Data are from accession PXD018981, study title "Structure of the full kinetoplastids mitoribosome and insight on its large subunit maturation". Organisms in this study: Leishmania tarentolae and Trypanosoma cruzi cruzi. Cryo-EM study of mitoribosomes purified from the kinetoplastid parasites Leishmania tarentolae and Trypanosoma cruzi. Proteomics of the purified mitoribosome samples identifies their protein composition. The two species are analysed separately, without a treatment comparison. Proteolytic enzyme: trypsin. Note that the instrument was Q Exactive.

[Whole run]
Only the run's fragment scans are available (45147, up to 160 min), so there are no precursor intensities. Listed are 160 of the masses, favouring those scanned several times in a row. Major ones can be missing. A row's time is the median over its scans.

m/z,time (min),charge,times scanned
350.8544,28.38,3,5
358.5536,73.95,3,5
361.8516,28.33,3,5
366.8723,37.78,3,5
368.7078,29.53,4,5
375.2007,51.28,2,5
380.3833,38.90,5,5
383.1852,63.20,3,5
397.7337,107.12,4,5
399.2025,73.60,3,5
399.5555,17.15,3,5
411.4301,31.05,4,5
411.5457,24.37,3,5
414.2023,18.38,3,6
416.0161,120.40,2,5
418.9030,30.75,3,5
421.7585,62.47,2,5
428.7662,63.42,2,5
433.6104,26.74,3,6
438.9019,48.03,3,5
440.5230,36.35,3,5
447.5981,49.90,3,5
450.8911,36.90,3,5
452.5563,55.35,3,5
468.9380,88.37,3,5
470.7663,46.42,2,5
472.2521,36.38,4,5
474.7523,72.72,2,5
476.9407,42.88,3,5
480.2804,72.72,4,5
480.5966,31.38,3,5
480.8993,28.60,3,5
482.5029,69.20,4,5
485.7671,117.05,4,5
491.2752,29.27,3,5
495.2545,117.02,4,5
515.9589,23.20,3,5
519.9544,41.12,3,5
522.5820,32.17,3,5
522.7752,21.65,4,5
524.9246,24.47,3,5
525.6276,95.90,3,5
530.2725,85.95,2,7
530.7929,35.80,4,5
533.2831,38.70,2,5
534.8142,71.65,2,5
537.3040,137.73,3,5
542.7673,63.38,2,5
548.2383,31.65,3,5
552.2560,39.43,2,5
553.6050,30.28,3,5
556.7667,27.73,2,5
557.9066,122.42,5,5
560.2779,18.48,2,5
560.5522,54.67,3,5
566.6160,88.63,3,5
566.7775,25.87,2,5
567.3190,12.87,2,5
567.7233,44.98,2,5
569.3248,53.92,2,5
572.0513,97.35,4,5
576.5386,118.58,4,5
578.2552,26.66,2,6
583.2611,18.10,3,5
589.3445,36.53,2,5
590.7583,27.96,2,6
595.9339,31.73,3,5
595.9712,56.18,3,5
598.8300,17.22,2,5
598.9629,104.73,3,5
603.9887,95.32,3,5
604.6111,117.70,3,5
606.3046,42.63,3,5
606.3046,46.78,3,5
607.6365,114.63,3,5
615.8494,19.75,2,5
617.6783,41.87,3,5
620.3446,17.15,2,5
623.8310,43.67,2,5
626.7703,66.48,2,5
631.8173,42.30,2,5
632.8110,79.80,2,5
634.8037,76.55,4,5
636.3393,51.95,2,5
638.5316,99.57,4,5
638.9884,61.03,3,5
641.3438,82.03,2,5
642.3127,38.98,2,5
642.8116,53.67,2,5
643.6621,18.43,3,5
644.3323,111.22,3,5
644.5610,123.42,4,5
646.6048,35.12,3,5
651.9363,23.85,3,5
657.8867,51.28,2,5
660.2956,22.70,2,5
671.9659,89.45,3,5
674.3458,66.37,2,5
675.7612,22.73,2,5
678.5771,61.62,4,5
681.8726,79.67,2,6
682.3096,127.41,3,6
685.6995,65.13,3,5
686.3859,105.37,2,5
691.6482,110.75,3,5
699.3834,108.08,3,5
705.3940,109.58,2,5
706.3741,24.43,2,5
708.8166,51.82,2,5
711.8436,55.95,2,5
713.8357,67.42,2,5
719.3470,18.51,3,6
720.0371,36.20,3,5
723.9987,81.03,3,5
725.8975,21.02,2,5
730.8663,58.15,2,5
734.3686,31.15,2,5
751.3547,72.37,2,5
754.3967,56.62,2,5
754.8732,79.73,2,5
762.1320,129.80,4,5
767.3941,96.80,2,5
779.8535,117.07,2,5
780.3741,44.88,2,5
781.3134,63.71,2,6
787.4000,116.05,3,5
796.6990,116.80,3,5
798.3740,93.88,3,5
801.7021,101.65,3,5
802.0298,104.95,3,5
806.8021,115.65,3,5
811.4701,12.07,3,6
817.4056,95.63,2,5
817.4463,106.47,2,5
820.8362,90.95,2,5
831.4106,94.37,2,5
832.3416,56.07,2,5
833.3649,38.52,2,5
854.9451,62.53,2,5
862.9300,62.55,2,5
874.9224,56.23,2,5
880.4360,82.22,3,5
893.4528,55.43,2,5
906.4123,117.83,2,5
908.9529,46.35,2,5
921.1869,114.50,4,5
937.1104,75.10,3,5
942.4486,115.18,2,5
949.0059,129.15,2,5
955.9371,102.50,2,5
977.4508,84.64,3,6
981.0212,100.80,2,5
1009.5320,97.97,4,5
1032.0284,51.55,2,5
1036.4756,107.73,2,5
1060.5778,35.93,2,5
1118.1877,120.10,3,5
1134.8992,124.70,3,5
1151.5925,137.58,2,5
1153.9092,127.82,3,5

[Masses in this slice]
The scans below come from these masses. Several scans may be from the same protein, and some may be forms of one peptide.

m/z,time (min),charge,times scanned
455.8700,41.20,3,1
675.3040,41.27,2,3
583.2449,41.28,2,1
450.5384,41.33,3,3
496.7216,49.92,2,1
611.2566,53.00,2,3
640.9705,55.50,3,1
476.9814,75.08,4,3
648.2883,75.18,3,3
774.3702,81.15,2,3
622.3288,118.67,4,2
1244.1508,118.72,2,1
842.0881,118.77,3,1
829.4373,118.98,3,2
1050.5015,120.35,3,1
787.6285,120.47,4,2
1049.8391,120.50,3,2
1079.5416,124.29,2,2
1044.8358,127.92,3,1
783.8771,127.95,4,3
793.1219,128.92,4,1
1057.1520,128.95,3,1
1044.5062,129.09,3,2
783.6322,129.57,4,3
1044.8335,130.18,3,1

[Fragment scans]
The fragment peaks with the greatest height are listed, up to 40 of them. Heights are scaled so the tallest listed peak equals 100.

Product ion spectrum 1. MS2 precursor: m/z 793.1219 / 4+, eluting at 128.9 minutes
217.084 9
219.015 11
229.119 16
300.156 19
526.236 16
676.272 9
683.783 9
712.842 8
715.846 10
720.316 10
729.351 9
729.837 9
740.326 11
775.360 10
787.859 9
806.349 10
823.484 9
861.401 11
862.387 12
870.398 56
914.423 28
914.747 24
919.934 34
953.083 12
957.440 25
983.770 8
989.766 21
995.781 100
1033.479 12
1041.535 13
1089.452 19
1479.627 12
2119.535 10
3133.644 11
Labelled peaks:
  729.351 y6
  914.423 y8 +GQ
  683.783 y12(2+)
  1479.627 y13 +L
  740.326 y13(2+)
  870.398 y15(2+) +FI
  919.934 y16(2+) +V
  957.440 y24(3+)
  995.781 y25(3+) +D
  1033.479 y26(3+) +L
  775.360 y26(4+)
  300.156 b3 +ALD
  1089.452 b9
  715.846 b12(2+) +NKV
  787.859 y14-H2O(2+)
  861.401 y15-H2O(2+)
  229.119 internal LD
Likeliest peptide: ALDEEMERDNKVFILGEEVGQYQGAYK with a potassium ion in place of a proton (+37.956 Da); the site is not settled (confidence 0.40) / something unlisted (confidence 0.60)

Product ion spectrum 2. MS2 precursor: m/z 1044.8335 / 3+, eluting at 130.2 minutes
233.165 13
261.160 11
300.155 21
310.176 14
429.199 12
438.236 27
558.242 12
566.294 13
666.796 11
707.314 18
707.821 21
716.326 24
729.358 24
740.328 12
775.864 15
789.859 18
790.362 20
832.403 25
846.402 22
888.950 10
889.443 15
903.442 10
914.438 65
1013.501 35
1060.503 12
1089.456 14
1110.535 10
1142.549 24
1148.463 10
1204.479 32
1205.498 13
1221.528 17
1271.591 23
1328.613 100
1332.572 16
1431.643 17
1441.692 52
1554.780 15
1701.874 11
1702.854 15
Labelled peaks:
  310.176 y2 +YK
  438.236 y4 +GA
  566.294 y5 +Q
  729.358 y6 +Y
  914.438 y8 +GQ
  1013.501 y9 +V
  1142.549 y10 +E
  1271.591 y11 +E
  1328.613 y12 +G
  1441.692 y13 +L
  1554.780 y14 +I
  300.155 b3 +ALD
  429.199 b4 +E
  558.242 b5 +E
  1089.456 b9
  1204.479 b10 +N[Deamidated]
  1332.572 b11 +K
  666.796 b11(2+)
  1431.643 b12 +V
  716.326 b12(2+)
  789.859 b13(2+) +F
  846.402 b14(2+) +I
  1060.503 b18(2+)
  707.314 b12-H2O(2+)
  233.165 internal FI-CO
  261.160 internal FI
  707.821 b12-H2O(2+) 13C
  790.362 b13(2+) 13C
Likeliest peptide: ALDEEMERDN[Deamidated]KVFILGEEVGQYQGAYK (confidence 0.98)

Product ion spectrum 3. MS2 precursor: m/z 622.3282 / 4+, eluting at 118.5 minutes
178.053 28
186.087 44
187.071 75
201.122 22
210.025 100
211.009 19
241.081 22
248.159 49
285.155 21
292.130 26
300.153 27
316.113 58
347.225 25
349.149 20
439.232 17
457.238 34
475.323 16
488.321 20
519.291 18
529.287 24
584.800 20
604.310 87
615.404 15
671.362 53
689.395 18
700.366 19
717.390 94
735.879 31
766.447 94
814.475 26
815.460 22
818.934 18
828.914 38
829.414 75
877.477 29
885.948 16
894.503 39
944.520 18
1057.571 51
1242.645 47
Labelled peaks:
  248.159 y2 +TK
  347.225 y3 +V
  475.323 y4 +K
  766.447 y7 +GAY
  894.503 y8 +Q
  1057.571 y9 +Y
  529.287 y9(2+)
  1242.645 y11 +GQ
  671.362 y12(2+) +V
  735.879 y13(2+) +E
  828.914 y15(2+) +GE
  457.238 b4
  604.310 b5 +F
  717.390 b6 +I
  877.477 y8-NH3
  584.800 y10-NH3(2+)
  439.232 b4-H2O
  700.366 b6-NH3
  689.395 a6
  186.087 internal GQ
  187.071 internal GE
  201.122 internal VT
  285.155 internal VGQ
  292.130 internal QY
  300.153 internal LGE
  316.113 internal GEE
  349.149 internal GQY
  488.321 internal KVFI
  829.414 y15(2+) 13C
Likeliest peptide: DNKVFILGEEVGQYQGAYKVTK (confidence 0.99)

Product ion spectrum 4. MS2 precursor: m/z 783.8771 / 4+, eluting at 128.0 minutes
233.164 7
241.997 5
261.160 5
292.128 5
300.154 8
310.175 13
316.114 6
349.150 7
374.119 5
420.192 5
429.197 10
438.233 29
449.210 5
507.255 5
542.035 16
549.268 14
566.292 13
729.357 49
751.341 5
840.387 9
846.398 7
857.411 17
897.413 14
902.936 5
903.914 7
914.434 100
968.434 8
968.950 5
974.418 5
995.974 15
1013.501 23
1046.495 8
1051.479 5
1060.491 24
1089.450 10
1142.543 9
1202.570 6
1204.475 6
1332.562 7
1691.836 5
The same neutral mass as scan 2, in a different charge state, but 2 min earlier. The peaks in common include scan 2's b18(2+), y2, y4, y5, y6, y8, y9 and y10.
Labelled peaks:
  310.175 y2 +YK
  438.233 y4 +GA
  566.292 y5 +Q
  729.357 y6 +Y
  857.411 y7 +Q
  914.434 y8 +G
  1013.501 y9 +V
  507.255 y9(2+)
  1142.543 y10 +E
  300.154 b3 +ALD
  429.197 b4 +E
  974.418 b8
  1089.450 b9 +D
  1204.475 b10 +N[Deamidated]
  1332.562 b11 +K
  846.398 b14(2+) +VFI
  902.936 b15(2+) +L
  995.974 b17(2+) +GE
  1060.491 b18(2+) +E
  1202.570 b21(2+) +VGQ
  549.268 y5-NH3
  840.387 y7-NH3
  897.413 y8-NH3
  449.210 y8-NH3(2+)
  1051.479 b18-H2O(2+)
  233.164 internal FI-CO
  261.160 internal FI
  292.128 internal QY
  316.114 internal GEE
  349.150 internal GQY
  374.119 internal DEE
Likeliest peptide: ALDEEMERDN[Deamidated]KVFILGEEVGQYQGAYK (confidence 0.98)

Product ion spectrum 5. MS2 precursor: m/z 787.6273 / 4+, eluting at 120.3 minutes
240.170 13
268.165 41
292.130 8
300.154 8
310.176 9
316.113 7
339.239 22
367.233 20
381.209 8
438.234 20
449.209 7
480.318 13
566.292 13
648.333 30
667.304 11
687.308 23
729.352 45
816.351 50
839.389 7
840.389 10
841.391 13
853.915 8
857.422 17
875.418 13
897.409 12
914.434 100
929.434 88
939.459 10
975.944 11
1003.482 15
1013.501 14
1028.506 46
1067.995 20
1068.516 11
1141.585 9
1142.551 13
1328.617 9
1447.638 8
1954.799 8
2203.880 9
Relative to scan 4, this peptide measures about 15.00 Da heavier. The peaks in common include that scan's y2, y4, y5, y6, y7, y8, y9 and y10. Shifted by that mass, divided by the ion's charge: that scan's b14(2+) to 853.915, b17(2+) to 1003.482, b18(2+) to 1067.995.
Labelled peaks:
  310.176 y2 +YK
  381.209 y3 +A
  438.234 y4 +G
  566.292 y5 +Q
  729.352 y6 +Y
  857.422 y7 +Q
  914.434 y8 +G
  1013.501 y9 +V
  1142.551 y10 +E
  1328.617 y12 +GE
  300.154 b3 +ALD
  853.915 b14(2+)
  1003.482 b17(2+) +LGE
  1067.995 b18(2+) +E
  840.389 y7-NH3
  897.409 y8-NH3
  449.209 y8-NH3(2+)
  292.130 internal QY
  316.113 internal GEE
Likeliest peptide: ALDEEM[Oxidation]ERDNKVFILGEEVGQYQGAYK (confidence 0.90)

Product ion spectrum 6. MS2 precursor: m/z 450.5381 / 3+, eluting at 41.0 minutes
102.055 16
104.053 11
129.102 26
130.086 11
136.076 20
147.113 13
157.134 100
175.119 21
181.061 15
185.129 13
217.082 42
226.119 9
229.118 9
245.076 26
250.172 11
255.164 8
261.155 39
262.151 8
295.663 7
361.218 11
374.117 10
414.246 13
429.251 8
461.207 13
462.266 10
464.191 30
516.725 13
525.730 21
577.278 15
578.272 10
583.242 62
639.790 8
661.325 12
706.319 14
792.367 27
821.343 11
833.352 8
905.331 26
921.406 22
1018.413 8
Labelled peaks:
  147.113 y1 +K
  261.155 y2 +N
  661.325 y5 +ERD
  792.367 y6 +M
  921.406 y7 +E
  461.207 y7(2+)
  525.730 y8(2+) +E
  583.242 y9(2+) +D
  639.790 y10(2+) +L
  185.129 b2 +AL
  129.102 y1-H2O
  130.086 y1-NH3
  516.725 y8-H2O(2+)
  157.134 a2
  217.082 internal DE-CO
  229.118 internal LD
  245.076 internal DE
  374.117 internal DEE
  102.055 imm. E
  104.053 imm. M
Likeliest peptide: ALDEEMERDNK (confidence 0.99)

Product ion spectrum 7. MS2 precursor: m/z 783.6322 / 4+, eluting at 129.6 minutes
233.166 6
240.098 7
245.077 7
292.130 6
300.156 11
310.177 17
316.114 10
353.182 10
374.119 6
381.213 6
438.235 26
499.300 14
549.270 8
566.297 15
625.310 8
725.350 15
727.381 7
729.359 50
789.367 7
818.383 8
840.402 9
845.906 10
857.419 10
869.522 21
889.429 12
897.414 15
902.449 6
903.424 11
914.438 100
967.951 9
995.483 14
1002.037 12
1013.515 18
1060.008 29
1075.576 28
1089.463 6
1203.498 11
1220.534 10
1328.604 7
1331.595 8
Relative to scan 2, the neutral mass is about 0.98 Da lighter. Recurring here: that scan's b9, y2, y4, y5, y6, y8, y9 and y12. Shifted by that mass, divided by the ion's charge: scan 2's b10 to 1203.498, b11 to 1331.595, b13(2+) to 789.367, b14(2+) to 845.906, b18(2+) to 1060.008.
Labelled peaks:
  310.177 y2 +YK
  381.213 y3 +A
  438.235 y4 +G
  566.297 y5 +Q
  729.359 y6 +Y
  857.419 y7 +Q
  914.438 y8 +G
  1013.515 y9 +V
  1328.604 y12 +GEE
  300.156 b3 +ALD
  1089.463 b9
  1203.498 b10 +N
  1331.595 b11 +K
  789.367 b13(2+) +VF
  845.906 b14(2+) +I
  902.449 b15(2+) +L
  995.483 b17(2+) +GE
  1060.008 b18(2+) +E
  549.270 y5-NH3
  840.402 y7-NH3
  897.414 y8-NH3
  245.077 internal DE
  292.130 internal QY
  316.114 internal GEE
  374.119 internal DEE
Likeliest peptide: ALDEEMERDNKVFILGEEVGQYQGAYK (confidence 0.99)

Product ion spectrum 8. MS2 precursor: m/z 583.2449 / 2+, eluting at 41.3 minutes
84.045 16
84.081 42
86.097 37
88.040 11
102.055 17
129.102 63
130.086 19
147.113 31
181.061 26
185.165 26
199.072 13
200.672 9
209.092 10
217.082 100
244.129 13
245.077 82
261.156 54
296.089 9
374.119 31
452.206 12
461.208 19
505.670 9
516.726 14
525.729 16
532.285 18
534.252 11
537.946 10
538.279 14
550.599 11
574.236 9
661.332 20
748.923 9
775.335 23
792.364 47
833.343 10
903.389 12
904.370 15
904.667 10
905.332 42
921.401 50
Relative to scan 6, the neutral mass is about 184.12 Da lighter. Shared peaks include that scan's y1, y2, y5, y6, y7, y7(2+) and y8(2+).
Labelled peaks:
  147.113 y1 +K
  261.156 y2 +N
  532.285 y4 +RD
  661.332 y5 +E
  792.364 y6 +M
  921.401 y7 +E
  461.208 y7(2+)
  525.729 y8(2+) +E
  245.077 b2 +DE
  374.119 b3 +E
  905.332 b7
  129.102 y1-H2O
  130.086 y1-NH3
  244.129 y2-NH3
  775.335 y6-NH3
  903.389 y7-H2O
  452.206 y7-H2O(2+)
  516.726 y8-H2O(2+)
  88.040 a1
  217.082 a2
  574.236 precursor-H2O(2+)
  84.045 imm. E-H2O
  84.081 imm. K-NH3
  102.055 imm. E
Likeliest peptide: DEEMERDNK (confidence 0.99)

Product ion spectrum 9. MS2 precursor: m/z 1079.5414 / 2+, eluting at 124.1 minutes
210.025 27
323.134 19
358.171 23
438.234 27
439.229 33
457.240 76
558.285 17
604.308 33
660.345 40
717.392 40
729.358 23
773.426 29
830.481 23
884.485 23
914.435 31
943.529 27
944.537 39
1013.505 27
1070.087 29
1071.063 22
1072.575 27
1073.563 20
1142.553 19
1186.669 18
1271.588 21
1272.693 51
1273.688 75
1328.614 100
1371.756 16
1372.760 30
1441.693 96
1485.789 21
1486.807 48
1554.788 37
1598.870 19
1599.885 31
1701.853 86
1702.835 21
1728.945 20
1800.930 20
Relative to scan 3, the neutral mass is about 328.22 Da lighter. Recurring here: that scan's b4, b5 and b6. Moved by the same mass: that scan's y7 to 438.234 (y4 here), y9 to 729.358 (y6 here), y11 to 914.435 (y8 here).
Labelled peaks:
  438.234 y4
  729.358 y6 +YQ
  914.435 y8 +GQ
  1013.505 y9 +V
  1142.553 y10 +E
  1271.588 y11 +E
  1328.614 y12 +G
  1441.693 y13 +L
  1554.788 y14 +I
  1701.853 y15 +F
  1800.930 y16 +V
  358.171 b3 +DNK
  457.240 b4 +V
  604.308 b5 +F
  717.392 b6 +I
  830.481 b7 +L
  439.229 b4-H2O
  1702.835 b15-H2O
Likeliest peptide: DNKVFILGEEVGQYQGAYK (confidence 0.99)
Probable second peptide in the scan: KTAQELNVSLEGIIGTGGGVGR (2+, m/z 1078.58): b5 558.285, y8 660.345, y9 773.426, b8 884.485, y11 943.529, y12 1072.575, y14 1272.693, y15 1371.756

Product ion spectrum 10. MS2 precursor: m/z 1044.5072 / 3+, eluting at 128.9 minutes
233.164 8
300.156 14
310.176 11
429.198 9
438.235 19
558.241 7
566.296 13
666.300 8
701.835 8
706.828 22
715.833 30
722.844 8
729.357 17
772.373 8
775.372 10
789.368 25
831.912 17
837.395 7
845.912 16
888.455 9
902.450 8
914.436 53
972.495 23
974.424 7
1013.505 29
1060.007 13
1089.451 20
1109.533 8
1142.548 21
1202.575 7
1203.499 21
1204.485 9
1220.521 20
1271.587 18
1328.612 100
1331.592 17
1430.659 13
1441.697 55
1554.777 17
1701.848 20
The same neutral mass as scan 7, in a different charge state. Shared peaks include scan 7's b18(2+), y2, y4, y5, y6, y8, y9 and y12.
Labelled peaks:
  310.176 y2 +YK
  438.235 y4 +GA
  566.296 y5 +Q
  729.357 y6 +Y
  914.436 y8 +GQ
  1013.505 y9 +V
  1142.548 y10 +E
  1271.587 y11 +E
  1328.612 y12 +G
  1441.697 y13 +L
  1554.777 y14 +I
  1701.848 y15 +F
  300.156 b3 +ALD
  429.198 b4 +E
  558.241 b5 +E
  974.424 b8 +MER
  1089.451 b9 +D
  1203.499 b10 +N
  1331.592 b11 +K
  666.300 b11(2+)
  1430.659 b12 +V
  715.833 b12(2+)
  789.368 b13(2+) +F
  845.912 b14(2+) +I
  902.450 b15(2+) +L
  1060.007 b18(2+) +GEE
  1109.533 b19(2+) +V
  706.828 b12-H2O(2+)
  837.395 b14-NH3(2+)
Likeliest peptide: ALDEEMERDNKVFILGEEVGQYQGAYK (confidence 0.99)

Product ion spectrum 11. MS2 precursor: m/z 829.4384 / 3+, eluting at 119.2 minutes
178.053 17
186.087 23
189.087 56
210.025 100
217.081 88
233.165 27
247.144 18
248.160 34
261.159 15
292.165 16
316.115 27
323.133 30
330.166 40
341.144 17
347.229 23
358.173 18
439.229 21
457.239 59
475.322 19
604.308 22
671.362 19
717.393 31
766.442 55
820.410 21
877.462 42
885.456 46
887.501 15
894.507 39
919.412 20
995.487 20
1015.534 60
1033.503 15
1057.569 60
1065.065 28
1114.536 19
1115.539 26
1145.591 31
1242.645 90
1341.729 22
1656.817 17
The same neutral mass as scan 3, in a different charge state. The peaks in common include that scan's y2, y3, y4, y7, y8, y9, y11 and y12(2+).
Labelled peaks:
  248.160 y2 +TK
  347.229 y3 +V
  475.322 y4 +K
  766.442 y7 +GAY
  894.507 y8 +Q
  1057.569 y9 +Y
  1242.645 y11 +GQ
  1341.729 y12 +V
  671.362 y12(2+)
  1656.817 y15 +GEE
  885.456 y16(2+) +L
  1015.534 y18(2+) +FI
  1065.065 y19(2+) +V
  358.173 b3 +DNK
  457.239 b4 +V
  604.308 b5 +F
  717.393 b6 +I
  887.501 b8 +LG
  1145.591 b10 +EE
  820.410 y15-NH3(2+)
  341.144 b3-NH3
  439.229 b4-H2O
  186.087 internal GQ
  233.165 internal FI-CO
  247.144 internal VF
  261.159 internal FI
  292.165 internal YK
  316.115 internal GEE
Likeliest peptide: DNKVFILGEEVGQYQGAYKVTK (confidence 0.99)

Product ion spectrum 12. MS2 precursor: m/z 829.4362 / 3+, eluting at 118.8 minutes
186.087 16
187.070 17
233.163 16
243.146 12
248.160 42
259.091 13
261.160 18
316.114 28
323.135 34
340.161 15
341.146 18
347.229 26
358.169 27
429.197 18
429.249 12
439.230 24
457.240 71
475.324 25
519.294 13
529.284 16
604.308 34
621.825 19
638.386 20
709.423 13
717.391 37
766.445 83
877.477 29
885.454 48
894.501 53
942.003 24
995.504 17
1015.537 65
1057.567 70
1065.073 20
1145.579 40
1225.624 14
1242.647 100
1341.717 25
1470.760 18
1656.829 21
The same neutral mass as scan 3, in a different charge state and at about the same time. Recurring here: scan 3's y2, y3, y4, y7, y8, y9, y9(2+) and y11.
Labelled peaks:
  248.160 y2 +TK
  347.229 y3 +V
  475.324 y4 +K
  638.386 y5 +Y
  709.423 y6 +A
  766.445 y7 +G
  894.501 y8 +Q
  1057.567 y9 +Y
  529.284 y9(2+)
  1242.647 y11 +GQ
  621.825 y11(2+)
  1341.717 y12 +V
  1470.760 y13 +E
  1656.829 y15 +GE
  885.454 y16(2+) +L
  942.003 y17(2+) +I
  1015.537 y18(2+) +F
  1065.073 y19(2+) +V
  358.169 b3 +DNK
  457.240 b4 +V
  604.308 b5 +F
  717.391 b6 +I
  1145.579 b10
  877.477 y8-NH3
  1225.624 y11-NH3
  340.161 b3-H2O
  341.146 b3-NH3
  439.230 b4-H2O
  429.249 a4
  186.087 internal GQ
  187.070 internal GE
  233.163 internal FI-CO
  243.146 internal NK
  259.091 internal EE
  261.160 internal FI
  316.114 internal GEE
  429.197 internal LGEE
Likeliest peptide: DNKVFILGEEVGQYQGAYKVTK (confidence 0.99)

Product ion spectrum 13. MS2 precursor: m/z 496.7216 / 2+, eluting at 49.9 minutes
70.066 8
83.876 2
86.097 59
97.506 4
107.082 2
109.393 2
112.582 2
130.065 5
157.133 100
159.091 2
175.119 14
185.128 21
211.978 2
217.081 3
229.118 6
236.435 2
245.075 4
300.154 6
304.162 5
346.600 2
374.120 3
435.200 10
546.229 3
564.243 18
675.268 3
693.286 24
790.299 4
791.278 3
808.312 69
Compared with scan 6, this peptide measures about 357.16 Da lighter. Recurring here: scan 6's b2. Moved by the same mass: that scan's y5 to 304.162 (y2 here), y6 to 435.200 (y3 here), y7 to 564.243 (y4 here).
Labelled peaks:
  175.119 y1 +R
  304.162 y2 +E
  435.200 y3 +M
  564.243 y4 +E
  693.286 y5 +E
  808.312 y6 +D
  185.128 b2 +AL
  300.154 b3 +D
  546.229 y4-H2O
  790.299 y6-H2O
  791.278 y6-NH3
  157.133 a2
  217.081 internal DE-CO
  229.118 internal LD
  245.075 internal DE
  374.120 internal DEE
  86.097 imm. L/I
Likeliest peptide: ALDEEMER (confidence 0.98)

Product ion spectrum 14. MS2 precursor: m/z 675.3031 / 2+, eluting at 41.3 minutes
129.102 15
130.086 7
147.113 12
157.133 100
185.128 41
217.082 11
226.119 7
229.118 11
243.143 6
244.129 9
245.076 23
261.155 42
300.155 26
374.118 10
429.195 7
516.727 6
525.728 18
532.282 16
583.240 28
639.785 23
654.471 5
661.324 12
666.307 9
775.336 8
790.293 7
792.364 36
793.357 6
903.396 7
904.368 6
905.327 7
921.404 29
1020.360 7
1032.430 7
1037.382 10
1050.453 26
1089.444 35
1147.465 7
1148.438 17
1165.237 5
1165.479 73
The same neutral mass as scan 6, in a different charge state and at about the same time. The peaks in common include that scan's y1, y2, y5, y6, y7, y8(2+), y9(2+) and y10(2+).
Labelled peaks:
  147.113 y1 +K
  261.155 y2 +N
  532.282 y4 +RD
  661.324 y5 +E
  792.364 y6 +M
  921.404 y7 +E
  1050.453 y8 +E
  525.728 y8(2+)
  1165.479 y9 +D
  583.240 y9(2+)
  639.785 y10(2+) +L
  185.128 b2 +AL
  300.155 b3 +D
  429.195 b4 +E
  1089.444 b9
  129.102 y1-H2O
  130.086 y1-NH3
  243.143 y2-H2O
  244.129 y2-NH3
  775.336 y6-NH3
  903.396 y7-H2O
  1032.430 y8-H2O
  516.727 y8-H2O(2+)
  1147.465 y9-H2O
  1148.438 y9-NH3
  157.133 a2
  217.082 internal DE-CO
  229.118 internal LD
  245.076 internal DE
  374.118 internal DEE
Likeliest peptide: ALDEEMERDNK (confidence 0.99)

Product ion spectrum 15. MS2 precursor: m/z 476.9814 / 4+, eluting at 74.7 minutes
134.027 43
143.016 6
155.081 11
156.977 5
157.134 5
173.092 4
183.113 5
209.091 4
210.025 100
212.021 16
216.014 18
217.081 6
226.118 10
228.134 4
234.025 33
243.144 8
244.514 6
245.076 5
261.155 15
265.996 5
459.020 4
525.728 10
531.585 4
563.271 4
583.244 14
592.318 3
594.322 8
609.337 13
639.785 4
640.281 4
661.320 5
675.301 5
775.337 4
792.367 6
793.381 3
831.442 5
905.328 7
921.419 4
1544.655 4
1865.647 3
Compared with scan 6, the neutral mass is about 555.30 Da heavier. The peaks in common include scan 6's y2, y5, y6, y7, y8(2+), y9(2+) and y10(2+).
Labelled peaks:
  261.155 y2 +NK
  661.320 y5 +ERD
  792.367 y6 +M
  921.419 y7 +E
  525.728 y8(2+) +E
  583.244 y9(2+) +D
  639.785 y10(2+) +L
  675.301 y11(2+) +A
  243.144 y2-H2O
  775.337 y6-NH3
  609.337 b6-H2O
  173.092 a2
Likeliest peptide: EALNKALDEEMERDNK (confidence 0.99)

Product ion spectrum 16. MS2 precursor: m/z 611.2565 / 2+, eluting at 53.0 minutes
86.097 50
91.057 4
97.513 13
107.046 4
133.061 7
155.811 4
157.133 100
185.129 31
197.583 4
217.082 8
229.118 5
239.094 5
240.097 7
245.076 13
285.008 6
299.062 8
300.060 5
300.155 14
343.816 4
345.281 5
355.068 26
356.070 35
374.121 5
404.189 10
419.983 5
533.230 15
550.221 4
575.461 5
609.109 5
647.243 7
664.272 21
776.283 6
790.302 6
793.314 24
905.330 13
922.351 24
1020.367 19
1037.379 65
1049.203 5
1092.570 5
Relative to scan 14, this peptide measures about 128.09 Da lighter. The peaks in common include scan 14's b2 and b3. Moved by the same mass: scan 14's y2 to 133.061 (y1 here), y4 to 404.189 (y3 here), y5 to 533.230 (y4 here), y6 to 664.272 (y5 here), y7 to 793.314 (y6 here).
Labelled peaks:
  133.061 y1 +N
  404.189 y3 +RD
  533.230 y4 +E
  664.272 y5 +M
  793.314 y6 +E
  922.351 y7 +E
  1037.379 y8 +D
  185.129 b2 +AL
  300.155 b3 +D
  647.243 y5-NH3
  776.283 y6-NH3
  905.330 y7-NH3
  157.133 a2
  217.082 internal DE-CO
  229.118 internal LD
  245.076 internal DE
  374.121 internal DEE
  86.097 imm. L/I
Likeliest peptide: ALDEEMERDN (confidence 0.99)

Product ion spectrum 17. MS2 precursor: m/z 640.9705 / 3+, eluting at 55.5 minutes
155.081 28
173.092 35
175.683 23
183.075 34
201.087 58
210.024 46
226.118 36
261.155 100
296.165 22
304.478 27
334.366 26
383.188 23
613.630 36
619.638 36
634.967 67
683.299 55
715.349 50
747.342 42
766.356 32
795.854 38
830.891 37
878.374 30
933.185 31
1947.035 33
Labelled peaks:
  261.155 y2 +NK
  683.299 y11(2+)
  747.342 y12(2+) +K
  201.087 b2 +EA
  830.891 b14(2+)
  715.349 y12-CH4SO(2+)
  795.854 y13-NH3(2+)
  183.075 b2-H2O
  296.165 b3-H2O
  173.092 a2
  619.638 precursor-CH4SO(3+)
  634.967 precursor-H2O(3+)
Likeliest peptide: EALNKALDEEM[Oxidation]ERDNK (confidence 0.90)

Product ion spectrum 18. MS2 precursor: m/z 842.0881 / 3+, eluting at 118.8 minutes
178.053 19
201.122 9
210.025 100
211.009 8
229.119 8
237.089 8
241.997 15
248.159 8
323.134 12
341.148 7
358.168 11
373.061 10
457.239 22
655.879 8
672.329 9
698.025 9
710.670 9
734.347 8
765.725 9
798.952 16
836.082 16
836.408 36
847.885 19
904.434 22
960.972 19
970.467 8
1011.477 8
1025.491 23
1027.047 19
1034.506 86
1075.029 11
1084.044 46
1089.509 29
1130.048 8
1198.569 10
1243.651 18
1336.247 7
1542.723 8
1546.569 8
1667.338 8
Labelled peaks:
  248.159 y2 +TK
  847.885 y15(2+)
  904.434 y16(2+) +L
  960.972 y17(2+) +I
  1034.506 y18(2+) +F
  1084.044 y19(2+) +V
  765.725 y20(3+) +K
  358.168 b3 +DNK
  457.239 b4 +V
  734.347 b13(2+)
  1089.509 b19(2+)
  1025.491 y18-H2O(2+)
  1075.029 y19-H2O(2+)
  341.148 b3-NH3
  1130.048 b20-H2O(2+)
  836.082 precursor-H2O(3+)
  836.408 precursor-NH3(3+)
  201.122 internal VT
  229.119 internal EV
Likeliest peptide: DNKVFILGEEVGQYQGAYKVTK, carrying a potassium ion in place of a proton (+37.956 Da) at an undetermined site (confidence 0.40) / something unlisted (confidence 0.60)

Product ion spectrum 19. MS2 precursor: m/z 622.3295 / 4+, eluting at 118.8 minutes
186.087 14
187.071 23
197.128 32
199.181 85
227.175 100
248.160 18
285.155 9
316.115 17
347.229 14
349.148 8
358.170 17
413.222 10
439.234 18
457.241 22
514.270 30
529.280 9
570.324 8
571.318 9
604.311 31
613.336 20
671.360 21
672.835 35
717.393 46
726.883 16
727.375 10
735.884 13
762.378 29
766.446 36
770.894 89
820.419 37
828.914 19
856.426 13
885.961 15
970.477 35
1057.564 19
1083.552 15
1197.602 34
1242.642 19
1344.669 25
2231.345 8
Same neutral mass as scan 12, at another charge and at about the same time. Recurring here: that scan's b5, b6, y2, y3, y7, y9, y9(2+) and y11.
Labelled peaks:
  248.160 y2 +TK
  347.229 y3 +V
  766.446 y7
  1057.564 y9 +YQ
  529.280 y9(2+)
  1242.642 y11 +GQ
  671.360 y12(2+) +V
  735.884 y13(2+) +E
  828.914 y15(2+) +GE
  358.170 b3 +DNK
  457.241 b4 +V
  604.311 b5 +F
  717.393 b6 +I
  726.883 y13-H2O(2+)
  727.375 y13-NH3(2+)
  439.234 b4-H2O
  285.155 internal VGQ
  316.115 internal GEE
  349.148 internal GQY
Likeliest peptide: DNKVFILGEEVGQYQGAYKVTK (confidence 0.99)
Probable second peptide in the scan: IIVPVFNLNNEVTHTR (3+, m/z 622.68): b2 227.175, y3 413.222, y4 514.270, y7 856.426, y9 1083.552, y10 1197.602, y11 1344.669

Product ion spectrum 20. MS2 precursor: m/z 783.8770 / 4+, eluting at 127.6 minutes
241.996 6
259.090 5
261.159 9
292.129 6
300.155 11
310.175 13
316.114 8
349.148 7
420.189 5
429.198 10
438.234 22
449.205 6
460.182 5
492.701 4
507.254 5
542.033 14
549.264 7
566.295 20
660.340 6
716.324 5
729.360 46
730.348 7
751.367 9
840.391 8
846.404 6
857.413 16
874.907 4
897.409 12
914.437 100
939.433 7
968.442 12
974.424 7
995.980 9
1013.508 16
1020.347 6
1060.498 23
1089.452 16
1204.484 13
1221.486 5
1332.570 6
Same neutral mass as scan 2, in a different charge state, but 3 min earlier. Recurring here: that scan's b14(2+), b18(2+), y2, y4, y5, y6, y8 and y9.
Labelled peaks:
  310.175 y2 +YK
  438.234 y4 +GA
  566.295 y5 +Q
  729.360 y6 +Y
  857.413 y7 +Q
  914.437 y8 +G
  1013.508 y9 +V
  507.254 y9(2+)
  300.155 b3 +ALD
  429.198 b4 +E
  974.424 b8
  1089.452 b9 +D
  1204.484 b10 +N[Deamidated]
  1332.570 b11 +K
  716.324 b12(2+) +V
  846.404 b14(2+) +FI
  995.980 b17(2+) +LGE
  1060.498 b18(2+) +E
  549.264 y5-NH3
  840.391 y7-NH3
  897.409 y8-NH3
  449.205 y8-NH3(2+)
  259.090 internal EE
  261.159 internal FI
  292.129 internal QY
  316.114 internal GEE
  349.148 internal GQY
  420.189 internal QYQ
Likeliest peptide: ALDEEMERDN[Deamidated]KVFILGEEVGQYQGAYK (confidence 0.98)

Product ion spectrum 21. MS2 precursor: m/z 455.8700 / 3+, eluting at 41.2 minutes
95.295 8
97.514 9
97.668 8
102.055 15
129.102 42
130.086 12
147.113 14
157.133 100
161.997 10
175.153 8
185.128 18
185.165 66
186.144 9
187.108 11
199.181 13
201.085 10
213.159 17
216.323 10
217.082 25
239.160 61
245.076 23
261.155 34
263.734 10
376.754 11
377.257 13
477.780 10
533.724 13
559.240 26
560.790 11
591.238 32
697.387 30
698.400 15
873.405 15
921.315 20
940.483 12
Against scan 6, this peptide measures about 16.00 Da heavier. Recurring here: that scan's b2, y1 and y2. Moved by the same mass, divided by the ion's charge: scan 6's y8(2+) to 533.724, y9(2+) to 591.238.
Labelled peaks:
  147.113 y1 +K
  261.155 y2 +N
  533.724 y8(2+)
  591.238 y9(2+) +D
  185.128 b2 +AL
  129.102 y1-H2O
  130.086 y1-NH3
  873.405 y7-CH4SO
  559.240 y9-CH4SO(2+)
  157.133 a2
  102.055 imm. E
Likeliest peptide: ALDEEM[Oxidation]ERDNK (confidence 0.90)

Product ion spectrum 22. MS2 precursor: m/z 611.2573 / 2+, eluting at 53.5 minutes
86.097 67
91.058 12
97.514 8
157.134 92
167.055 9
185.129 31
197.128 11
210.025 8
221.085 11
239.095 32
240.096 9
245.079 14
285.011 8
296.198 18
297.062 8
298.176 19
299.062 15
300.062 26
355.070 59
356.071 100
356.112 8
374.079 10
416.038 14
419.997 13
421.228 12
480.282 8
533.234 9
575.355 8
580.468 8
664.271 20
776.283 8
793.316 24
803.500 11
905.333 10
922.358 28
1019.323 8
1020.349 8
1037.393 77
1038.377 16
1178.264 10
Same precursor as scan 16. Recurring here: scan 16's b2, y4, y5, y6, y7 and y8.
Labelled peaks:
  533.234 y4
  664.271 y5 +M
  793.316 y6 +E
  922.358 y7 +E
  1037.393 y8 +D
  185.129 b2 +AL
  776.283 y6-NH3
  905.333 y7-NH3
  1020.349 y8-NH3
  157.134 a2
  245.079 internal DE
  86.097 imm. L/I
Likeliest peptide: ALDEEMERDN (confidence 0.99)

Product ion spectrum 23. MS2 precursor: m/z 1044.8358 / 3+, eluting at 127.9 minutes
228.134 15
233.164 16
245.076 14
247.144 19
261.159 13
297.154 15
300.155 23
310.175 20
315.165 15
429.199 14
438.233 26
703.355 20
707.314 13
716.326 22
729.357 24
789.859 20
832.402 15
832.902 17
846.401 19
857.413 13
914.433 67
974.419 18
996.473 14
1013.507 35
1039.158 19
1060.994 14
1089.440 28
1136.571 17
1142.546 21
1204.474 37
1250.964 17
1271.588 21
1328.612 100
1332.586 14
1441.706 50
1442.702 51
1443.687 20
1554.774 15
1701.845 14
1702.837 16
Same neutral mass as scan 4, in a different charge state and at about the same time. Shared peaks include that scan's b14(2+), y2, y4, y6, y7, y8, y9 and y10.
Labelled peaks:
  310.175 y2 +YK
  438.233 y4 +GA
  729.357 y6 +YQ
  857.413 y7 +Q
  914.433 y8 +G
  1013.507 y9 +V
  1142.546 y10 +E
  1271.588 y11 +E
  1328.612 y12 +G
  1441.706 y13 +L
  1554.774 y14 +I
  1701.845 y15 +F
  300.155 b3 +ALD
  429.199 b4 +E
  974.419 b8
  1089.440 b9 +D
  1204.474 b10 +N[Deamidated]
  1332.586 b11 +K
  716.326 b12(2+) +V
  789.859 b13(2+) +F
  846.401 b14(2+) +I
  996.473 y9-NH3
  707.314 b12-H2O(2+)
  1039.158 precursor-NH3(3+)
  233.164 internal FI-CO
  245.076 internal DE
  247.144 internal VF
  261.159 internal FI
  1442.702 y13 13C
  1702.837 y15 13C
Likeliest peptide: ALDEEMERDN[Deamidated]KVFILGEEVGQYQGAYK (confidence 0.95)

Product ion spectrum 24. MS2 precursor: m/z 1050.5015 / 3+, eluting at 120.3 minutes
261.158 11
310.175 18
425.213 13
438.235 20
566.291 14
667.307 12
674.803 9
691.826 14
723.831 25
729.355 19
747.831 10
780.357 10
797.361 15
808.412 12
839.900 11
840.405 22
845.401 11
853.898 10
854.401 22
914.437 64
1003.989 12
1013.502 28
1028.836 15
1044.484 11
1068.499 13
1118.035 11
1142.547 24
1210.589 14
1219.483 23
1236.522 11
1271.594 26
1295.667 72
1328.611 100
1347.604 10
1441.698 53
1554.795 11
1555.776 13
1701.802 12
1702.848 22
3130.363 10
Labelled peaks:
  310.175 y2 +YK
  438.235 y4 +GA
  566.291 y5 +Q
  729.355 y6 +Y
  914.437 y8 +GQ
  1013.502 y9 +V
  1142.547 y10 +E
  1271.594 y11 +E
  1328.611 y12 +G
  1441.698 y13 +L
  1554.795 y14 +I
  1219.483 b10
  1347.604 b11 +K
  723.831 b12(2+) +V
  797.361 b13(2+) +F
  853.898 b14(2+) +I
  845.401 b14-NH3(2+)
  261.158 internal FI
  854.401 b14(2+) 13C
Likeliest peptide: ALDEEM[Oxidation]ERDNKVFILGEEVGQYQGAYK at M+2 (confidence 0.98)

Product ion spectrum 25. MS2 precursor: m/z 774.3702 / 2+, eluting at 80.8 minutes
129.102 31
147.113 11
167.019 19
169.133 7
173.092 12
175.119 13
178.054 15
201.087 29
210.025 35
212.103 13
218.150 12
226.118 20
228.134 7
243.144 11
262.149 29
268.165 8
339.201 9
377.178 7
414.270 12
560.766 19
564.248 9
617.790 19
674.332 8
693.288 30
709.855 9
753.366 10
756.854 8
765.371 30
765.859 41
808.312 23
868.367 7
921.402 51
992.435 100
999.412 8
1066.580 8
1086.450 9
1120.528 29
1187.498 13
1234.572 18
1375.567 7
Compared with scan 13, this peptide measures about 555.30 Da heavier. The peaks in common include scan 13's y1, y4, y5 and y6.
Labelled peaks:
  175.119 y1 +R
  564.248 y4 +EME
  693.288 y5 +E
  808.312 y6 +D
  921.402 y7 +L
  992.435 y8 +A
  1120.528 y9 +K
  560.766 y9(2+)
  1234.572 y10 +N
  617.790 y10(2+)
  674.332 y11(2+) +L
  709.855 y12(2+) +A
  201.087 b2 +EA
  173.092 a2
  765.371 precursor-H2O(2+)
  765.859 precursor-NH3(2+)
  228.134 internal LN
  243.144 internal NK
Likeliest peptide: EALNKALDEEMER (confidence 0.99)

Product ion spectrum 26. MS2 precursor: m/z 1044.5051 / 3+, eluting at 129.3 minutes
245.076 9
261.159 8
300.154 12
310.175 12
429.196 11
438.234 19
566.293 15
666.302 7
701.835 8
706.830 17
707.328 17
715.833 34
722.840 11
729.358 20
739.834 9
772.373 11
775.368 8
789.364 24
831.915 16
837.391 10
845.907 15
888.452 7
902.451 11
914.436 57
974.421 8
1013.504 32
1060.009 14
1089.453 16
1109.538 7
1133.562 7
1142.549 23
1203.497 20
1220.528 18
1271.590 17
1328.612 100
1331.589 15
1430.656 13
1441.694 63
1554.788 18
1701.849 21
Same neutral mass as scan 7, at another charge and at about the same time. The peaks in common include scan 7's b18(2+), y2, y4, y5, y6, y8, y9 and y12.
Labelled peaks:
  310.175 y2 +YK
  438.234 y4 +GA
  566.293 y5 +Q
  729.358 y6 +Y
  914.436 y8 +GQ
  1013.504 y9 +V
  1142.549 y10 +E
  1271.590 y11 +E
  1328.612 y12 +G
  1441.694 y13 +L
  1554.788 y14 +I
  1701.849 y15 +F
  300.154 b3 +ALD
  429.196 b4 +E
  974.421 b8
  1089.453 b9 +D
  1203.497 b10 +N
  1331.589 b11 +K
  666.302 b11(2+)
  1430.656 b12 +V
  715.833 b12(2+)
  789.364 b13(2+) +F
  845.907 b14(2+) +I
  902.451 b15(2+) +L
  1060.009 b18(2+) +GEE
  1109.538 b19(2+) +V
  706.830 b12-H2O(2+)
  837.391 b14-NH3(2+)
  245.076 internal DE
  261.159 internal FI
  707.328 b12-H2O(2+) 13C
Likeliest peptide: ALDEEMERDNKVFILGEEVGQYQGAYK (confidence 0.99)

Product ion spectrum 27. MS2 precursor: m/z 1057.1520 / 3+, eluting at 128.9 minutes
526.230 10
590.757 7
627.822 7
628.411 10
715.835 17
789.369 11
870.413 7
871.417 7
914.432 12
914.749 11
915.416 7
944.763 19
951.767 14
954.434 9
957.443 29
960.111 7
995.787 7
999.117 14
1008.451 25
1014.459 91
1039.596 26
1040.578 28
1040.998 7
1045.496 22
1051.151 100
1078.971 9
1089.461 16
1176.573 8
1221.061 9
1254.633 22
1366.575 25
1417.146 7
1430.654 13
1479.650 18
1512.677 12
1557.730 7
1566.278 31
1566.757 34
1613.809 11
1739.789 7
Labelled peaks:
  914.432 y8
  1366.575 y12
  1479.650 y13 +L
  1739.789 y15 +FI
  870.413 y15(2+)
  1040.998 y18(2+) +NKV
  1176.573 y20(2+) +RD
  957.443 y24(3+)
  995.787 y25(3+) +D
  1089.461 b9
  1430.654 b12 +NKV
  715.835 b12(2+)
  789.369 b13(2+) +F
  1014.459 b17(2+)
  1078.971 b18(2+) +E
  1221.061 b21(2+) +VGQ
  1051.151 precursor-H2O(3+)
Likeliest peptide: ALDEEMERDNKVFILGEEVGQYQGAYK plus a calcium ion in place of two protons (+37.947 Da), site not determined (confidence 0.40) / something unlisted (confidence 0.60)

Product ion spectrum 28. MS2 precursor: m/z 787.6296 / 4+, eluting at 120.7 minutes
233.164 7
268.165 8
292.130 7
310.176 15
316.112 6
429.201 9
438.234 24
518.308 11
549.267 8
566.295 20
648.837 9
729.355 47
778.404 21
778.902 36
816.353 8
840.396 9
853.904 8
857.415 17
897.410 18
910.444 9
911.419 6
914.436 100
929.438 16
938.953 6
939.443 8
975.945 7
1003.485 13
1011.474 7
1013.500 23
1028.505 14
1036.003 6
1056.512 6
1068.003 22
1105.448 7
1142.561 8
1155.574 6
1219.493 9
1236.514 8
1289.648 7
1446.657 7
The same precursor as scan 5 and at about the same time. Recurring here: that scan's y2, y4, y5, y6, y7, y8, y9 and y10.
Labelled peaks:
  310.176 y2 +YK
  438.234 y4 +GA
  566.295 y5 +Q
  729.355 y6 +Y
  857.415 y7 +Q
  914.436 y8 +G
  1013.500 y9 +V
  1142.561 y10 +E
  429.201 b4
  1105.448 b9
  1219.493 b10 +N
  1446.657 b12 +KV
  853.904 b14(2+) +FI
  910.444 b15(2+) +L
  938.953 b16(2+) +G
  1003.485 b17(2+) +E
  1068.003 b18(2+) +E
  549.267 y5-NH3
  840.396 y7-NH3
  897.410 y8-NH3
  292.130 internal QY
  316.112 internal GEE
Likeliest peptide: ALDEEM[Oxidation]ERDNKVFILGEEVGQYQGAYK (confidence 0.99)

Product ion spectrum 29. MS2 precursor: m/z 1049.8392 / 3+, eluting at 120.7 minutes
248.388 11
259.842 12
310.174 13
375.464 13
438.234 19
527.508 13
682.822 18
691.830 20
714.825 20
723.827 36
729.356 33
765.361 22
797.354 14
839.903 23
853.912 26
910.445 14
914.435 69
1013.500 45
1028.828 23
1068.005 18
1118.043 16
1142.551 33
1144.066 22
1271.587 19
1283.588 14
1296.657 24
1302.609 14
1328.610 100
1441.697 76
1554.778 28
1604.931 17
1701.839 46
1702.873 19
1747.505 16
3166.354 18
Same neutral mass as scan 28, at another charge and at about the same time. Shared peaks include that scan's b15(2+), b18(2+), y2, y4, y6, y8, y9 and y10.
Labelled peaks:
  310.174 y2 +YK
  438.234 y4 +GA
  729.356 y6 +YQ
  914.435 y8 +GQ
  1013.500 y9 +V
  1142.551 y10 +E
  1271.587 y11 +E
  1328.610 y12 +G
  1441.697 y13 +L
  1554.778 y14 +I
  1701.839 y15 +F
  723.827 b12(2+)
  797.354 b13(2+) +F
  853.912 b14(2+) +I
  910.445 b15(2+) +L
  1068.005 b18(2+) +GEE
  1283.588 b11-CH4SO
  714.825 b12-H2O(2+)
Likeliest peptide: ALDEEM[Oxidation]ERDNKVFILGEEVGQYQGAYK (confidence 0.90)

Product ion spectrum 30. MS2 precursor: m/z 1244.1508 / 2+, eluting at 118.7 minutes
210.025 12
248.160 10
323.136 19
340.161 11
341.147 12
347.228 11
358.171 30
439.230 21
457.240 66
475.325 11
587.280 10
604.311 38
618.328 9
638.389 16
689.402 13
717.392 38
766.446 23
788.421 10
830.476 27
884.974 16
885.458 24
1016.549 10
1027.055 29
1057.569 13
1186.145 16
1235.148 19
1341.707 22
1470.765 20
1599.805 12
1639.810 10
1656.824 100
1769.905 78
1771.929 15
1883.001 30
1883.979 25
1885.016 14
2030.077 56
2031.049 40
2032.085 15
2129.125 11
Labelled peaks:
  248.160 y2 +TK
  347.228 y3 +V
  475.325 y4 +K
  638.389 y5 +Y
  766.446 y7 +GA
  1057.569 y9 +YQ
  1341.707 y12 +VGQ
  1470.765 y13 +E
  1599.805 y14 +E
  1656.824 y15 +G
  1769.905 y16 +L
  885.458 y16(2+)
  1883.001 y17 +I
  2030.077 y18 +F
  2129.125 y19 +V
  1186.145 y21(2+) +NK
  358.171 b3 +DNK
  457.240 b4 +V
  604.311 b5 +F
  717.392 b6 +I
  830.476 b7 +L
  1016.549 b9 +GE
  1639.810 y15-NH3
  340.161 b3-H2O
  341.147 b3-NH3
  439.230 b4-H2O
  587.280 b5-NH3
  689.402 a6
  1235.148 precursor-NH3(2+)
Likeliest peptide: DNKVFILGEEVGQYQGAYKVTK at M+1 (confidence 0.99)

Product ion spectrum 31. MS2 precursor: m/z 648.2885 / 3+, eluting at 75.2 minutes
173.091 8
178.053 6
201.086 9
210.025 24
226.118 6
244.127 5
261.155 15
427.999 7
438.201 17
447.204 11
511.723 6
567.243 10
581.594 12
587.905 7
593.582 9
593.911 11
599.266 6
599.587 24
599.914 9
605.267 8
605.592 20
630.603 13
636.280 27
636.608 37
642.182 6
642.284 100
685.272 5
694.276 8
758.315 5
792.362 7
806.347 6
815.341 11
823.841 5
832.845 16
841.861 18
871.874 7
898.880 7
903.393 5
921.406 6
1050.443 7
Against scan 15, this peptide measures about 37.95 Da heavier. Shared peaks include scan 15's y2, y6 and y7. Shifted by that mass, divided by the ion's charge: scan 15's y11(2+) to 694.276.
Labelled peaks:
  261.155 y2 +NK
  792.362 y6
  921.406 y7 +E
  1050.443 y8 +E
  694.276 y11(2+) +ALD[Cation:Ca]
  758.315 y12(2+) +K
  815.341 y13(2+) +N
  871.874 y14(2+) +L
  581.594 y14(3+)
  605.267 y15(3+) +A
  201.086 b2 +EA
  447.204 b8(2+)
  511.723 b9(2+) +E
  841.861 b14(2+)
  898.880 b15(2+) +N
  244.127 y2-NH3
  903.393 y7-H2O
  685.272 y11-H2O(2+)
  806.347 y13-H2O(2+)
  438.201 b8-H2O(2+)
  567.243 b10-H2O(2+)
  832.845 b14-H2O(2+)
  173.091 a2
  642.284 precursor-H2O(3+)
Likeliest peptide: EALNKALDEEMERDNK + a calcium ion in place of two protons (+37.947 Da) (site open) (confidence 0.90)

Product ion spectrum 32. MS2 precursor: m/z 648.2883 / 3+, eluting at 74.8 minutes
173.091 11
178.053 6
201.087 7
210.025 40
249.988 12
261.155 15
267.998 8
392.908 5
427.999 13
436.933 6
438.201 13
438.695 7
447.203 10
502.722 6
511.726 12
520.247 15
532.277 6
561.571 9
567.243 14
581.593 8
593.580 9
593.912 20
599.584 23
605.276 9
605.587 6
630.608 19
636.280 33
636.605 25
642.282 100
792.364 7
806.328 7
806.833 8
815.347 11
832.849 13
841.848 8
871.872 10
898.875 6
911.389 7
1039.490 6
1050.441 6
Same precursor as scan 31 and at about the same time. Shared peaks include scan 31's b15(2+), y2, y6, y8, y13(2+), y14(2+), y14(3+) and y15(3+).
Labelled peaks:
  261.155 y2 +NK
  532.277 y4 +RD
  792.364 y6 +ME
  1050.441 y8 +EE
  815.347 y13(2+)
  871.872 y14(2+) +L
  581.593 y14(3+)
  605.276 y15(3+) +A
  201.087 b2 +EA
  447.203 b8(2+)
  511.726 b9(2+) +E
  841.848 b14(2+)
  898.875 b15(2+) +N
  806.328 y13-H2O(2+)
  806.833 y13-NH3(2+)
  438.201 b8-H2O(2+)
  438.695 b8-NH3(2+)
  502.722 b9-H2O(2+)
  567.243 b10-H2O(2+)
  832.849 b14-H2O(2+)
  173.091 a2
  642.282 precursor-H2O(3+)
Likeliest peptide: EALNKALDEEMERDNK with a calcium ion in place of two protons (+37.947 Da) (unlocalised) (confidence 0.90)

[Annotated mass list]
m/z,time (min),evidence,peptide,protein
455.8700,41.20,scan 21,ALDEEM[Oxidation]ERDNK,Pyruvate dehydrogenase E1 component subunit beta (A0A2V2XA32)
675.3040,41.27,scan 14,ALDEEMERDNK,Pyruvate dehydrogenase E1 component subunit beta (A0A2V2XA32)
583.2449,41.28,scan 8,DEEMERDNK,Pyruvate dehydrogenase E1 component subunit beta (A0A2V2XA32)
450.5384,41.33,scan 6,ALDEEMERDNK,Pyruvate dehydrogenase E1 component subunit beta (A0A2V2XA32)
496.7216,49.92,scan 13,ALDEEMER,Pyruvate dehydrogenase E1 component subunit beta (A0A2V2XA32)
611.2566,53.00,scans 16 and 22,ALDEEMERDN,Pyruvate dehydrogenase E1 component subunit beta (A0A2V2XA32)
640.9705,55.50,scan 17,EALNKALDEEM[Oxidation]ERDNK,Pyruvate dehydrogenase E1 component subunit beta (A0A2V2XA32)
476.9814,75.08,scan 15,EALNKALDEEMERDNK,Pyruvate dehydrogenase E1 component subunit beta (A0A2V2XA32)
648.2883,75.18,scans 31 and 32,EALNKALDEEMERDNK with a calcium ion in place of two protons (+37.947 Da); the site is not settled,Pyruvate dehydrogenase E1 component subunit beta (A0A2V2XA32)
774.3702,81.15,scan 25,EALNKALDEEMER,Pyruvate dehydrogenase E1 component subunit beta (A0A2V2XA32)
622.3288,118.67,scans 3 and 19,DNKVFILGEEVGQYQGAYKVTK,Pyruvate dehydrogenase E1 component subunit beta (A0A2V2XA32)
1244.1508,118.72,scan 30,DNKVFILGEEVGQYQGAYKVTK at M+1,Pyruvate dehydrogenase E1 component subunit beta (A0A2V2XA32)
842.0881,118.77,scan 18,"DNKVFILGEEVGQYQGAYKVTK, carrying a potassium ion in place of a proton (+37.956 Da) at an undetermined site (only a guess)","Pyruvate dehydrogenase E1 component subunit beta (A0A2V2XA32), if the peptide is right"
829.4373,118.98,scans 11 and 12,DNKVFILGEEVGQYQGAYKVTK,Pyruvate dehydrogenase E1 component subunit beta (A0A2V2XA32)
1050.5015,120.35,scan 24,ALDEEM[Oxidation]ERDNKVFILGEEVGQYQGAYK at M+2,Pyruvate dehydrogenase E1 component subunit beta (A0A2V2XA32)
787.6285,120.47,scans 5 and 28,ALDEEM[Oxidation]ERDNKVFILGEEVGQYQGAYK,Pyruvate dehydrogenase E1 component subunit beta (A0A2V2XA32)
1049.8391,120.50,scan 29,ALDEEM[Oxidation]ERDNKVFILGEEVGQYQGAYK,Pyruvate dehydrogenase E1 component subunit beta (A0A2V2XA32)
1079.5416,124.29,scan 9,DNKVFILGEEVGQYQGAYK,Pyruvate dehydrogenase E1 component subunit beta (A0A2V2XA32)
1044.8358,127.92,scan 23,ALDEEMERDN[Deamidated]KVFILGEEVGQYQGAYK,Pyruvate dehydrogenase E1 component subunit beta (A0A2V2XA32)
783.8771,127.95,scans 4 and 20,ALDEEMERDN[Deamidated]KVFILGEEVGQYQGAYK,Pyruvate dehydrogenase E1 component subunit beta (A0A2V2XA32)
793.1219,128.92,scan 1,ALDEEMERDNKVFILGEEVGQYQGAYK with a potassium ion in place of a proton (+37.956 Da); the site is not settled (only a guess),"Pyruvate dehydrogenase E1 component subunit beta (A0A2V2XA32), if the peptide is right"
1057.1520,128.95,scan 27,"ALDEEMERDNKVFILGEEVGQYQGAYK, carrying a calcium ion in place of two protons (+37.947 Da) at an undetermined site (only a guess)","Pyruvate dehydrogenase E1 component subunit beta (A0A2V2XA32), if the peptide is right"
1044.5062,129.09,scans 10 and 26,ALDEEMERDNKVFILGEEVGQYQGAYK,Pyruvate dehydrogenase E1 component subunit beta (A0A2V2XA32)
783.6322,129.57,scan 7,ALDEEMERDNKVFILGEEVGQYQGAYK,Pyruvate dehydrogenase E1 component subunit beta (A0A2V2XA32)
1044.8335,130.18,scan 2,ALDEEMERDN[Deamidated]KVFILGEEVGQYQGAYK,Pyruvate dehydrogenase E1 component subunit beta (A0A2V2XA32)

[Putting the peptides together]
- Scans 2, 3, 4, 5, 6, 7, 8, 9, 10, 11, 12, 13, 14, 15, 16, 17, 19, 20, 21, 22, 23, 24, 25, 26, 28, 29, 30, 31 and 32: 9 peptides of Pyruvate dehydrogenase E1 component subunit beta (C3747_20g79, A0A2V2XA32, Trypanosoma cruzi). These scans cover residues 26-60 of its 347 residues. Scans 1, 18 and 27 may belong here too.